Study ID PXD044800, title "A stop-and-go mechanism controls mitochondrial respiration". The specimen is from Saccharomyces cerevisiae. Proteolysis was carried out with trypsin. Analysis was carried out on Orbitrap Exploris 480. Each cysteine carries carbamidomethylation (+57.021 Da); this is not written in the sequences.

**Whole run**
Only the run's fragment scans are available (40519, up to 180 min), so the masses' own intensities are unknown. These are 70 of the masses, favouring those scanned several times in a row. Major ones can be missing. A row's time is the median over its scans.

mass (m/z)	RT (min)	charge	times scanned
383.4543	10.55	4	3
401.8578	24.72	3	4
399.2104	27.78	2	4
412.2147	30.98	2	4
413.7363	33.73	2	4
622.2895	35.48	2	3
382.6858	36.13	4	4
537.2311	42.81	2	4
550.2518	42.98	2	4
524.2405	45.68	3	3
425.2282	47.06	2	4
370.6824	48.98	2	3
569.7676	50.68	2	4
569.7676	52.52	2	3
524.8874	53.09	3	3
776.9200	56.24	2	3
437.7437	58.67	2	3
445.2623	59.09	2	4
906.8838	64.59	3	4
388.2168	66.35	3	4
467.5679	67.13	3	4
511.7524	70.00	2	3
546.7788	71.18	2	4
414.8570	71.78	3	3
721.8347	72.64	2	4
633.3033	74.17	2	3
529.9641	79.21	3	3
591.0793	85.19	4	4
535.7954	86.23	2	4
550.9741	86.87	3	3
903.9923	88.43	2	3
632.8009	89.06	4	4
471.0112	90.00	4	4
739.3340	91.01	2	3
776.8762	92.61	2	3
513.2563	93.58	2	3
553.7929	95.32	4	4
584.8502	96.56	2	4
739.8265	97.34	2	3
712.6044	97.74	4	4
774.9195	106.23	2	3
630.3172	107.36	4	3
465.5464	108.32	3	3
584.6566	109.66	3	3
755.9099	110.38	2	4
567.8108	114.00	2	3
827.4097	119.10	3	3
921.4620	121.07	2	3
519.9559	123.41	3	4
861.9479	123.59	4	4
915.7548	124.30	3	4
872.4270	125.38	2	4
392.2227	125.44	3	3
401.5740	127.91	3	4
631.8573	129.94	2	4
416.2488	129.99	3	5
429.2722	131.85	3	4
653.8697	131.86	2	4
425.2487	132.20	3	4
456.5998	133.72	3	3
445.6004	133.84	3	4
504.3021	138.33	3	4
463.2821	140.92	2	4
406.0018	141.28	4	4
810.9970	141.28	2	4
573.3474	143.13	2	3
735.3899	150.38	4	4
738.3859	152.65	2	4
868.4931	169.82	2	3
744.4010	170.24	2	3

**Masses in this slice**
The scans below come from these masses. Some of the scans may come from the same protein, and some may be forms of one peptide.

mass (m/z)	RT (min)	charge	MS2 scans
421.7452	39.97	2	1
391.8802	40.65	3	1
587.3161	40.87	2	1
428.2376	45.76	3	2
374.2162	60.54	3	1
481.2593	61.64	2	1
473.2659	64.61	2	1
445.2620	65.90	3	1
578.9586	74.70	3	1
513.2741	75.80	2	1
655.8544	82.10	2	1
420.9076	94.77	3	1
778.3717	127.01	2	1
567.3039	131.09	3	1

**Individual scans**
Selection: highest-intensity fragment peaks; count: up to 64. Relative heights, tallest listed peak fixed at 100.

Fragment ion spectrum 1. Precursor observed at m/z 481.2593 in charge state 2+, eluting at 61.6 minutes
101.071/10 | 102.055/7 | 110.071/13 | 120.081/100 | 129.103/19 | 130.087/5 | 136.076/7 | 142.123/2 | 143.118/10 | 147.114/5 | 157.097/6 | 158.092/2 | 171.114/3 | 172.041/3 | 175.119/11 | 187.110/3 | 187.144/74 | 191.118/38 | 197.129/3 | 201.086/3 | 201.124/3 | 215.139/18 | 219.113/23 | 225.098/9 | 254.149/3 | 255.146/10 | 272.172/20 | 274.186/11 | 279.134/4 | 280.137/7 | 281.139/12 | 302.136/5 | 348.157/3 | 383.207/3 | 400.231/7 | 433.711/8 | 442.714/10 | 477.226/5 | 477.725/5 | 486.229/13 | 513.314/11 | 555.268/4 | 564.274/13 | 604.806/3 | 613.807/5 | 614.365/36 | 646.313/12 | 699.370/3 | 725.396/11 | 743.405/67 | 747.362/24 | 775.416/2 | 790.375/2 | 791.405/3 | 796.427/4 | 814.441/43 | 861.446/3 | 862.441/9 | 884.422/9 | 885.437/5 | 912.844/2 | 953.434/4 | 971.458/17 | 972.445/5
Assignment: FAETLQPR
How sure: near certain, 99%
Protein: Peroxisomal membrane protein PEX30 (PEX30, Q06169)
Annotation: 101.071 imm. Q | 102.055 imm. E | 120.081 imm. F | 158.092 y1-NH3 | 175.119 y1 | 187.144 int. TL-CO | 191.118 a2 | 197.129 int. TL-H2O | 201.086 int. AE | 215.139 int. TL | 219.113 b2 | 255.146 y2-NH3 | 272.172 y2 | 302.136 int. AET | 348.157 b3 | 383.207 y3-NH3 | 400.231 y3 | 513.314 y4 | 614.365 y5 | 725.396 y6-H2O | 743.405 y6 | 796.427 y7-H2O | 814.441 y7

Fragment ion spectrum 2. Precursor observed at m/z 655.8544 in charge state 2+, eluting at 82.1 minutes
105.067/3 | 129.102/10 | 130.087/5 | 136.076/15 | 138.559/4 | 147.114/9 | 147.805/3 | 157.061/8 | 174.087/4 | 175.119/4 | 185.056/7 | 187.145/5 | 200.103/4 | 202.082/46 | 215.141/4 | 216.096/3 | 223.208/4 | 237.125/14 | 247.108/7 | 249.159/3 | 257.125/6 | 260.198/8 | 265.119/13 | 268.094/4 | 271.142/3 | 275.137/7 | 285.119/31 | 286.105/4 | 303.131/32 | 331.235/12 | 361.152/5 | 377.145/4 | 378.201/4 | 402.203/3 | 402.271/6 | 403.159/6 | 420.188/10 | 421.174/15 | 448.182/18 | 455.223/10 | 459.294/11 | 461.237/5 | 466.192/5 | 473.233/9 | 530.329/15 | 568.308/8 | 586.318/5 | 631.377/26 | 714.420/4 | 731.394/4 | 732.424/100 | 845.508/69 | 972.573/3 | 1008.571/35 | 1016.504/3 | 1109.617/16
Assignment: SNTYITTAGAALK
How sure: very likely, 90%
Protein: Cysteine--tRNA ligase (YNL247W, P53852)
Annotation: 129.102 y1-H2O | 130.087 y1-NH3 | 136.076 imm. Y | 147.114 y1 | 174.087 a2 | 185.056 b2-NH3 | 187.145 int. IT-CO | 200.103 int. AGA | 202.082 b2 | 215.141 int. IT | 216.096 int. NT | 237.125 int. TY-CO | 247.108 int. TY-H2O | 260.198 y2 | 265.119 int. TY | 271.142 int. AGAA | 275.137 a3 | 285.119 b3-H2O | 286.105 b3-NH3 | 303.131 b3 | 331.235 y3 | 378.201 int. TYI | 402.271 y4 | 448.182 b4-H2O | 459.294 y5 | 466.192 b4 | 530.329 y6 | 631.377 y7 | 714.420 y8-H2O | 732.424 y8 | 845.508 y9 | 1008.571 y10 | 1109.617 y11

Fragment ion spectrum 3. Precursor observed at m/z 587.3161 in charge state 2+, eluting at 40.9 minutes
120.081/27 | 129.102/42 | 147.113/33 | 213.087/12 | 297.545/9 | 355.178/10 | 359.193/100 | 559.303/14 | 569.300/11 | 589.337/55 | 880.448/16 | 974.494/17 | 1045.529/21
Assignment: KAEQQPPTFK
How sure: near certain, 99%
Protein: Holocytochrome-c synthase (CYC3, P06182)
Annotation: 120.081 imm. F | 129.102 y1-H2O | 147.113 y1 | 589.337 y5 | 880.448 b8 | 974.494 y8 | 1045.529 y9

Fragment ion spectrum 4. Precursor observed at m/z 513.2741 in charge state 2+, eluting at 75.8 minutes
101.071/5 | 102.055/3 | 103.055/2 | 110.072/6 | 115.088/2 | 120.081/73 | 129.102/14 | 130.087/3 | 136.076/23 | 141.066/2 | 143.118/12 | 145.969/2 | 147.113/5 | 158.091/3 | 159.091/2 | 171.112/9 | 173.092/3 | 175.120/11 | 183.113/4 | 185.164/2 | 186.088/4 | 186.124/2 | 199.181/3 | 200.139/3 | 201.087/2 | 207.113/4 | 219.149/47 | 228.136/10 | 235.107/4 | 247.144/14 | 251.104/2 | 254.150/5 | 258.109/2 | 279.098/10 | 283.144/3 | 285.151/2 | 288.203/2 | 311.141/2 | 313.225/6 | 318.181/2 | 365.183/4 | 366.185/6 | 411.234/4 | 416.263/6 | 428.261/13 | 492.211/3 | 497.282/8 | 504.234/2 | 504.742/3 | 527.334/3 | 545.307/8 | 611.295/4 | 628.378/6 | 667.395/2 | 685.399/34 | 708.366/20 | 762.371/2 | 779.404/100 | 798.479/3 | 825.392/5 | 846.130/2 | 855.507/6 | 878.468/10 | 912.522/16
Assignment: FVAYEQIR
How sure: near certain, 99%
Protein: Mitochondrial carrier protein LEU5 (LEU5, P38702)
Annotation: 101.071 imm. Q | 102.055 imm. E | 120.081 imm. F | 136.076 imm. Y | 143.118 int. VA-CO | 158.091 y1-NH3 | 171.112 int. VA | 175.120 y1 | 207.113 int. AY-CO | 219.149 a2 | 235.107 int. AY | 247.144 b2 | 258.109 int. EQ | 288.203 y2 | 318.181 b3 | 416.263 y3 | 492.211 int. AYEQ | 545.307 y4 | 708.366 y5 | 762.371 y6-NH3 | 779.404 y6 | 878.468 y7

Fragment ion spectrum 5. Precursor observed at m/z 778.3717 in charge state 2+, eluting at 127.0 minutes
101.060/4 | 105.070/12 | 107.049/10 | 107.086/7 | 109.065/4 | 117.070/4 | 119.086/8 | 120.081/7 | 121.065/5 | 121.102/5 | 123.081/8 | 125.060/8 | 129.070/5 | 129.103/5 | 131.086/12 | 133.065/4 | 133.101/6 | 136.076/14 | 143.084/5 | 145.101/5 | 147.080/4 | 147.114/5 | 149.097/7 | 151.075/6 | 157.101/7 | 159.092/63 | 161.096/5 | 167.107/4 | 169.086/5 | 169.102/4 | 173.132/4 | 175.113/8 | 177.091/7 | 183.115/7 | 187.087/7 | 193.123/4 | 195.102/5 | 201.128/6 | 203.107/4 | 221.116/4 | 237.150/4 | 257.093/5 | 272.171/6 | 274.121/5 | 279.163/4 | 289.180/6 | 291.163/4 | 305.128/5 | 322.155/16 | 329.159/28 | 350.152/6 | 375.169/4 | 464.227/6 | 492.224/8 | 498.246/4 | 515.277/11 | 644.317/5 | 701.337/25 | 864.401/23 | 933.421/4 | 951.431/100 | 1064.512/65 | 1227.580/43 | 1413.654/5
Assignment: AAWYISYGEWGPR
How sure: near certain, 99%
Protein: Cytochrome c oxidase subunit 5B, mitochondrial (COX5B, P00425)
Annotation: 136.076 imm. Y | 143.084 b2 | 159.092 imm. W | 272.171 y2 | 322.155 int. WY-CO | 329.159 b3 | 350.152 int. WY | 464.227 a4 | 492.224 b4 | 498.246 y4-NH3 | 515.277 y4 | 644.317 y5 | 701.337 y6 | 864.401 y7 | 933.421 y8-H2O | 951.431 y8 | 1064.512 y9 | 1227.580 y10 | 1413.654 y11

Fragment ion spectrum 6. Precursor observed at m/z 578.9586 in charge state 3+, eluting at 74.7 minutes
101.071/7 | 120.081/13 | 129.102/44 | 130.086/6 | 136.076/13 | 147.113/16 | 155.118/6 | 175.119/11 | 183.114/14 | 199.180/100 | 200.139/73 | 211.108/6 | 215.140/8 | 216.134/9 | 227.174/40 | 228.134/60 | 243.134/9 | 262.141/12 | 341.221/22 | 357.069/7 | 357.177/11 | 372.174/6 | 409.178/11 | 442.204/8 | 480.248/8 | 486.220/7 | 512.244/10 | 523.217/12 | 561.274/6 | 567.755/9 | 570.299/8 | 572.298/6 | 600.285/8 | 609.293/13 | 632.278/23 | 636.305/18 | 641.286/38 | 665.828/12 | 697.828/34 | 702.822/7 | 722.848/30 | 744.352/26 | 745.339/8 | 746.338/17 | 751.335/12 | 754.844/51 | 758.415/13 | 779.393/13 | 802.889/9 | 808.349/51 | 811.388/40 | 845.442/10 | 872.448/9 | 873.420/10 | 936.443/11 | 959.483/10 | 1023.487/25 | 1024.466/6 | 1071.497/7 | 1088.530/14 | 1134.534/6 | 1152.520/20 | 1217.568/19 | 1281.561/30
Assignment: ILNIEESKGDLNM(+15.99)DK
How sure: near certain, 99%
Protein: Mitochondrial import inner membrane translocase subunit TIM16 (PAM16, P42949)
Annotation: 129.102 y1-H2O | 130.086 y1-NH3 | 147.113 y1 | 199.180 a2 | 200.139 int. LN-CO | 215.140 int. IE-CO | 216.134 int. SK | 227.174 b2 | 228.134 int. LN | 243.134 int. IE | 262.141 y2 | 341.221 b3 | 357.177 int. NIE | 372.174 int. IEE | 409.178 y3 | 486.220 int. NIEE | 512.244 y9²⁺ | 523.217 y4 | 567.755 y10-H2O²⁺ | 632.278 y11-H2O²⁺ | 636.305 y5 | 641.286 y11²⁺ | 665.828 y12-CH4SO²⁺ | 697.828 y12²⁺ | 722.848 y13-CH4SO²⁺ | 744.352 y7-CH4SO | 746.338 y13-NH3²⁺ | 751.335 y6 | 754.844 y13²⁺ | 779.393 y14-CH4SO²⁺ | 802.889 y14-NH3²⁺ | 808.349 y7 | 811.388 y14²⁺ | 872.448 y8-CH4SO | 936.443 y8 | 959.483 y9-CH4SO | 1023.487 y9 | 1088.530 y10-CH4SO | 1152.520 y10 | 1217.568 y11-CH4SO | 1281.561 y11

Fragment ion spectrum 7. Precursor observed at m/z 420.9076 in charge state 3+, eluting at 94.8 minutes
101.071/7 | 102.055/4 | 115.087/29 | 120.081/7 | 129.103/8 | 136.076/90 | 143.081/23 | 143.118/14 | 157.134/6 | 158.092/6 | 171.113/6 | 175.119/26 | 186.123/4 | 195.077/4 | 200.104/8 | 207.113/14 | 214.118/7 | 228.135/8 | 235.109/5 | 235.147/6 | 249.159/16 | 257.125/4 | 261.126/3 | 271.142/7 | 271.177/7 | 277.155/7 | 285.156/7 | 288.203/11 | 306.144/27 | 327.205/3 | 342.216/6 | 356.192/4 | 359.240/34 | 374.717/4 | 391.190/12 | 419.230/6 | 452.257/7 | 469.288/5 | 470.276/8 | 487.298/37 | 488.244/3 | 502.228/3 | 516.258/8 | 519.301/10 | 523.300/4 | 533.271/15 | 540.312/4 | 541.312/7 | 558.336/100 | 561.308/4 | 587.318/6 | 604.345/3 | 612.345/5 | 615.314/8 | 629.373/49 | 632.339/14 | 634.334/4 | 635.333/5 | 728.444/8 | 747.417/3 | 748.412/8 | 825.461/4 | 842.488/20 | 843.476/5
Assignment: AAYLNVAAQAIR
How sure: near certain, 99%
Protein: ATP synthase subunit epsilon, mitochondrial (ATP15, P21306)
Annotation: 101.071 imm. Q | 115.087 a2 | 136.076 imm. Y | 143.081 b2 | 143.118 int. VA-CO | 158.092 y1-NH3 | 171.113 int. VA | 175.119 y1 | 186.123 int. NV-CO | 200.104 int. AQ | 207.113 int. AY-CO | 214.118 int. NV | 228.135 int. LN | 235.109 int. AY | 249.159 int. YL-CO | 271.142 int. AAQ | 271.177 y2-NH3 | 277.155 int. YL | 285.156 int. NVA | 288.203 y2 | 306.144 b3 | 327.205 int. LNV | 342.216 y3-NH3 | 356.192 int. NVAA | 359.240 y3 | 419.230 b4 | 469.288 y4-H2O | 470.276 y4-NH3 | 487.298 y4 | 533.271 b5 | 541.312 y5-NH3 | 558.336 y5 | 604.345 a6 | 612.345 y6-NH3 | 615.314 b6-NH3 | 629.373 y6 | 632.339 b6 | 728.444 y7 | 825.461 y8-NH3 | 842.488 y8

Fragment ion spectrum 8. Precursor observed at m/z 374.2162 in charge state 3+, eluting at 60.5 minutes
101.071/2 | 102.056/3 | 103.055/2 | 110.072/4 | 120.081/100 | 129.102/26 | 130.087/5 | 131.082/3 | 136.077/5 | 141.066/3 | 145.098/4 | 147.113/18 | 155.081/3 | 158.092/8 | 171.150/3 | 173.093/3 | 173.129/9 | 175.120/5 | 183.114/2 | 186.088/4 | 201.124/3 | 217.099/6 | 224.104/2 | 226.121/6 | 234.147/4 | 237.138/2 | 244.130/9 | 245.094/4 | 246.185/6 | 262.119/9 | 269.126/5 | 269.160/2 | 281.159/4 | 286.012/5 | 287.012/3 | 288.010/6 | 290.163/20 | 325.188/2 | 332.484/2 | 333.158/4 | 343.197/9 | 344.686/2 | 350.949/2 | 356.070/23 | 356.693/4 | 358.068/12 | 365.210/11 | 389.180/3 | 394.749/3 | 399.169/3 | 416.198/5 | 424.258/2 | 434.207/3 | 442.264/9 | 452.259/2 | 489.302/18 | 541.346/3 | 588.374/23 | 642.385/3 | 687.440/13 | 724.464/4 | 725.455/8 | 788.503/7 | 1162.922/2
Assignment: FNATVVDKVK
How sure: near certain, 99%
Protein: Cysteine--tRNA ligase (YNL247W, P53852)
Annotation: 120.081 imm. F | 129.102 y1-H2O | 130.087 y1-NH3 | 145.098 int. AT-CO | 147.113 y1 | 155.081 int. AT-H2O | 158.092 int. NA-CO | 173.093 int. AT | 173.129 int. TV-CO | 183.114 int. TV-H2O | 186.088 int. NA | 201.124 int. TV | 244.130 int. DK | 245.094 b2-NH3 | 246.185 y2 | 262.119 b2 | 333.158 b3 | 343.197 int. VDK | 394.749 y7²⁺ | 416.198 b4-H2O | 434.207 b4 | 442.264 int. VVDK | 489.302 y4 | 588.374 y5 | 687.440 y6 | 788.503 y7

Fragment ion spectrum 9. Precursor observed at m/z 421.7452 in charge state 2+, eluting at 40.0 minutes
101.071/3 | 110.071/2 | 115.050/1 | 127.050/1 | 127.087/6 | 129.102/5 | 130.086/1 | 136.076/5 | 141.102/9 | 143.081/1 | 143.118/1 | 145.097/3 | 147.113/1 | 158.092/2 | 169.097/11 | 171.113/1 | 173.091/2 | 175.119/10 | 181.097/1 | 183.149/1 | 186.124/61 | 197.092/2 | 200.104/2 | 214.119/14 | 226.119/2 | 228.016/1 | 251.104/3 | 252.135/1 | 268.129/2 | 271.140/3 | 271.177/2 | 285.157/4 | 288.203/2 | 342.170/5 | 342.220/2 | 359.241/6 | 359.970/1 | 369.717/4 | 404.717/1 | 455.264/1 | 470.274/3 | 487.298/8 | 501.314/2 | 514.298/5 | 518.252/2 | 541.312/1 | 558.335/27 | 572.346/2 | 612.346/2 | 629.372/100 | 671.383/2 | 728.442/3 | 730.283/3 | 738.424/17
Compared with scan 7, the neutral mass is about 418.23 Da lighter. The peaks in common include that scan's y1, y2, y3, y4, y5, y6 and y7. Shifted by that mass: scan 7's b6 to 214.119 (b2 here).
Assignment: NVAAQAIR
How sure: near certain, 99%
Protein: ATP synthase subunit epsilon, mitochondrial (ATP15, P21306)
Annotation: 101.071 imm. Q | 143.081 int. AA | 143.118 int. VA-CO | 158.092 y1-NH3 | 171.113 int. VA | 175.119 y1 | 186.124 a2 | 197.092 b2-NH3 | 200.104 int. AQ | 214.119 b2 | 268.129 b3-NH3 | 271.140 int. AAQ | 271.177 y2-NH3 | 285.157 b3 | 288.203 y2 | 359.241 y3 | 470.274 y4-NH3 | 487.298 y4 | 541.312 y5-NH3 | 558.335 y5 | 612.346 y6-NH3 | 629.372 y6 | 728.442 y7

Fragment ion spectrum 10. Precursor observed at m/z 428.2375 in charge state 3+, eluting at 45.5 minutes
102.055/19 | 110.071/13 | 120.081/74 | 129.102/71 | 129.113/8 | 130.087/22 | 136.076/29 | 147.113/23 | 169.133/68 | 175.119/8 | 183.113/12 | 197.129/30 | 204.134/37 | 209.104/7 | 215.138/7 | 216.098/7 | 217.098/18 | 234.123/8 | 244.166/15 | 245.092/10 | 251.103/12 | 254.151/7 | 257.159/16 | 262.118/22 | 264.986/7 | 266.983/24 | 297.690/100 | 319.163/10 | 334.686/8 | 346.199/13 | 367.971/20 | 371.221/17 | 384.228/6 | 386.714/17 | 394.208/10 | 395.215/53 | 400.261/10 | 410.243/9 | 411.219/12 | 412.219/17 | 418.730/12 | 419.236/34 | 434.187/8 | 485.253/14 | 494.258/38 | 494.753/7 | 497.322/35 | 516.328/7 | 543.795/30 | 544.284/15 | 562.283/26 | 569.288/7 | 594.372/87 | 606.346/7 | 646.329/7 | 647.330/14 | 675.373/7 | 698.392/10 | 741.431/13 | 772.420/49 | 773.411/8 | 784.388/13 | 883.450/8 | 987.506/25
Assignment: VPVGGTPIKDN(+0.98)GK
How sure: near certain, 99%
Protein: Protein SCO1, mitochondrial (SCO1, P23833)
Annotation: 129.102 y1-H2O | 130.087 y1-NH3 | 147.113 y1 | 169.133 a2 | 197.129 b2 | 204.134 y2 | 216.098 int. GGT | 254.151 int. PVG | 319.163 y3 | 386.714 y7²⁺ | 395.215 y12³⁺ | 410.243 b5 | 412.219 int. PVGGT | 434.187 y4 | 485.253 y10-H2O²⁺ | 494.258 y10²⁺ | 543.795 y11²⁺ | 562.283 y5 | 675.373 y6 | 772.420 y7 | 987.506 y10

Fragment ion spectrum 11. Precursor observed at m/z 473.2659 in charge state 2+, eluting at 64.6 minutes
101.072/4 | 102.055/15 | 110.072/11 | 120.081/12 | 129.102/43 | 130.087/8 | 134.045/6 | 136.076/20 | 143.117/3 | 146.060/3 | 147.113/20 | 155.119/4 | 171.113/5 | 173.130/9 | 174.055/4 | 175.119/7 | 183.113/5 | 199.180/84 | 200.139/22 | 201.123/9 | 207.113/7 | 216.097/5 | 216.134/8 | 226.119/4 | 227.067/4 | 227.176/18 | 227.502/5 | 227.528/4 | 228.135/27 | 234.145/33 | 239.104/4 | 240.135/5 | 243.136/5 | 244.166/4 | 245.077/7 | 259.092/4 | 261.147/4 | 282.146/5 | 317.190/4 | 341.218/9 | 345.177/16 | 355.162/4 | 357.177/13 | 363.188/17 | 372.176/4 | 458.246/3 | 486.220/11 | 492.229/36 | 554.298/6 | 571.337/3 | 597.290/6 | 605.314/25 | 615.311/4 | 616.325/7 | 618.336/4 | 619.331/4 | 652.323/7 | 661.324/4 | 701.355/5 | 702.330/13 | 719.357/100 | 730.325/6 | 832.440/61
Compared with scan 6, the neutral mass is about 789.34 Da lighter. Shared peaks include that scan's b2, b3 and y1. Shifted by that mass: that scan's y9 to 234.145 (y2 here), y10 to 363.188 (y3 here), y11 to 492.229 (y4 here).
Assignment: ILNIEESK
How sure: near certain, 99%
Protein: Mitochondrial import inner membrane translocase subunit TIM16 (PAM16, P42949)
Annotation: 102.055 imm. E | 129.102 y1-H2O | 130.087 y1-NH3 | 147.113 y1 | 199.180 a2 | 200.139 int. LN-CO | 216.134 y2-H2O | 227.176 b2 | 228.135 int. LN | 234.145 y2 | 243.136 int. IE | 259.092 int. EE | 341.218 b3 | 345.177 y3-H2O | 357.177 int. NIE | 363.188 y3 | 372.176 int. IEE | 486.220 int. NIEE | 492.229 y4 | 605.314 y5 | 702.330 y6-NH3 | 719.357 y6 | 832.440 y7

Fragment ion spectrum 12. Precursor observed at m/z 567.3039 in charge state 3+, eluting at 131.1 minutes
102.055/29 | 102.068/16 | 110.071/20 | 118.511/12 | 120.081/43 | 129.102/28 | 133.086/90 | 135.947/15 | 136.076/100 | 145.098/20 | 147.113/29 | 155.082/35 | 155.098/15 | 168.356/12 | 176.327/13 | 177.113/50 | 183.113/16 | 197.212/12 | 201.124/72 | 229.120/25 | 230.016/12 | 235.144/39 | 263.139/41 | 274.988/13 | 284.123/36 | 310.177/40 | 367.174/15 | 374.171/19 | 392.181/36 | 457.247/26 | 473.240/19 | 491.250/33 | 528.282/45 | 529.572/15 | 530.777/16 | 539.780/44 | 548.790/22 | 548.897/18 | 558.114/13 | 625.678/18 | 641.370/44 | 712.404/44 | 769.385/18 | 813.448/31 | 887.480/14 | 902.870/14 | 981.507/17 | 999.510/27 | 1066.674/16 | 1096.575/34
Assignment: EVYVLPGETALAFYK
How sure: near certain, 99%
Protein: Cytochrome c oxidase assembly protein COX11, mitochondrial (COX11, P19516)
Annotation: 102.055 a1 | 120.081 imm. F | 129.102 y1-H2O | 136.076 imm. Y | 147.113 y1 | 155.082 int. PG | 201.124 a2 | 229.120 b2 | 235.144 int. VY-CO | 263.139 int. VY | 284.123 int. PGE | 310.177 y2 | 374.171 b3-H2O | 392.181 b3 | 457.247 y3 | 473.240 b4-H2O | 491.250 b4 | 528.282 y4 | 539.780 y10-H2O²⁺ | 548.790 y10²⁺ | 641.370 y5 | 712.404 y6 | 813.448 y7 | 981.507 y9-H2O | 999.510 y9 | 1096.575 y10

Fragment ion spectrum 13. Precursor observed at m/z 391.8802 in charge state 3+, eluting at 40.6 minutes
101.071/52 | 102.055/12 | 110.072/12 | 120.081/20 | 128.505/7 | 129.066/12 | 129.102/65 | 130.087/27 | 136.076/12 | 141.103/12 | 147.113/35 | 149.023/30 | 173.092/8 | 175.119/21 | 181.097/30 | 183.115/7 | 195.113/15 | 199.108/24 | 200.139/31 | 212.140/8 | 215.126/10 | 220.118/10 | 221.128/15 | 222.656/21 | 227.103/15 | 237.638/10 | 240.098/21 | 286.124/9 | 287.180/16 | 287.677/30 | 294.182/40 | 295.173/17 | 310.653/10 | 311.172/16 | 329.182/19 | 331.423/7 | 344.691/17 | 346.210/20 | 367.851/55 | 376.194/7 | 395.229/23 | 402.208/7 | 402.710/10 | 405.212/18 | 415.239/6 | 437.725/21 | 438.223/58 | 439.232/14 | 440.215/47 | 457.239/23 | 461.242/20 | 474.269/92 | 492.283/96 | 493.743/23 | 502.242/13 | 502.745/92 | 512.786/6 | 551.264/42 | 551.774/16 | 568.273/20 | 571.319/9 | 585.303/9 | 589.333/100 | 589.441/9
Assignment: KAEQQPPTFK
How sure: near certain, 99%
Protein: Holocytochrome-c synthase (CYC3, P06182)
Annotation: 101.071 imm. Q | 102.055 imm. E | 120.081 imm. F | 129.102 y1-H2O | 130.087 y1-NH3 | 147.113 y1 | 181.097 int. PT-H2O | 183.115 b2-NH3 | 195.113 int. PP | 199.108 int. PT | 200.139 b2 | 220.118 b4-H2O²⁺ | 237.638 y4-H2O²⁺ | 294.182 y2 | 295.173 y5²⁺ | 311.172 b3-H2O | 329.182 b3 | 395.229 y3 | 439.232 b4-H2O | 440.215 b4-NH3 | 457.239 b4 | 474.269 y4-H2O | 492.283 y4 | 568.273 b5-NH3 | 571.319 y5-H2O | 585.303 b5 | 589.333 y5

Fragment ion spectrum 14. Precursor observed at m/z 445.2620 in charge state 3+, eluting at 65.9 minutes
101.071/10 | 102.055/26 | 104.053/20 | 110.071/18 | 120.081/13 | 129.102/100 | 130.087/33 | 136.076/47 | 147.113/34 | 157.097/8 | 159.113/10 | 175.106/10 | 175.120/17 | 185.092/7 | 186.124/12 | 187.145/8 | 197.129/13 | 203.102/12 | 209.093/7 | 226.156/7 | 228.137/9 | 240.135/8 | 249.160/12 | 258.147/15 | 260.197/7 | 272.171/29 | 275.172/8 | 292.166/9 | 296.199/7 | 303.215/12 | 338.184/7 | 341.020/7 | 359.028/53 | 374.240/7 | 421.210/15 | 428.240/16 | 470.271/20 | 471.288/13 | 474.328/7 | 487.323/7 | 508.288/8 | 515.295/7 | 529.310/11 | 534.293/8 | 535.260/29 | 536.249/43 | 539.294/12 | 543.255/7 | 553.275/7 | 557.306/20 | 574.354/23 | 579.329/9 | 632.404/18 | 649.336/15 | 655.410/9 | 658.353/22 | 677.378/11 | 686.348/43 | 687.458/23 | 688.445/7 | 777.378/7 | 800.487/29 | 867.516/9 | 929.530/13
Assignment: IYKEPASATLIK
How sure: near certain, 99%
Protein: Mitochondrial carrier protein LEU5 (LEU5, P38702)
Annotation: 102.055 imm. E | 129.102 y1-H2O | 130.087 y1-NH3 | 136.076 imm. Y | 147.113 y1 | 187.145 y3²⁺ | 249.160 a2 | 260.197 y2 | 421.210 int. YKE | 474.328 y4 | 534.293 b4 | 632.404 y6 | 800.487 y8 | 929.530 y9

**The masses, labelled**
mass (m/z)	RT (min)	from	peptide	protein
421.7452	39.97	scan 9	NVAAQAIR	ATP15
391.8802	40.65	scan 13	KAEQQPPTFK	CYC3
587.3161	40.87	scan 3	KAEQQPPTFK	CYC3
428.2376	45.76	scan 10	VPVGGTPIKDN(+0.98)GK	SCO1
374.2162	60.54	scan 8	FNATVVDKVK	YNL247W
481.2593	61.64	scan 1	FAETLQPR	PEX30
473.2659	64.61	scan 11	ILNIEESK	PAM16
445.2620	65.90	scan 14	IYKEPASATLIK	LEU5
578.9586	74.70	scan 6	ILNIEESKGDLNM(+15.99)DK	PAM16
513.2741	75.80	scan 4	FVAYEQIR	LEU5
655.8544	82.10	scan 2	SNTYITTAGAALK	YNL247W
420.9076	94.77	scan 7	AAYLNVAAQAIR	ATP15
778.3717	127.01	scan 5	AAWYISYGEWGPR	COX5B
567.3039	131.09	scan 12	EVYVLPGETALAFYK	COX11

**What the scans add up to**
- Scans 2 and 8: 2 peptides of Cysteine--tRNA ligase (YNL247W, P53852). These scans cover residues 131-140 and 546-558 of its 767 residues.
- Scans 4 and 14: 2 peptides of Mitochondrial carrier protein LEU5 (LEU5, P38702). These scans cover residues 113-120 and 178-189 of its 357 residues.
- Scans 6 and 11: 2 peptides of Mitochondrial import inner membrane translocase subunit TIM16 (PAM16, P42949). These scans cover residues 61-75 of its 149 residues.
- Scans 7 and 9: 2 peptides of ATP synthase subunit epsilon, mitochondrial (ATP15, P21306). These scans cover residues 12-23 of its 62 residues.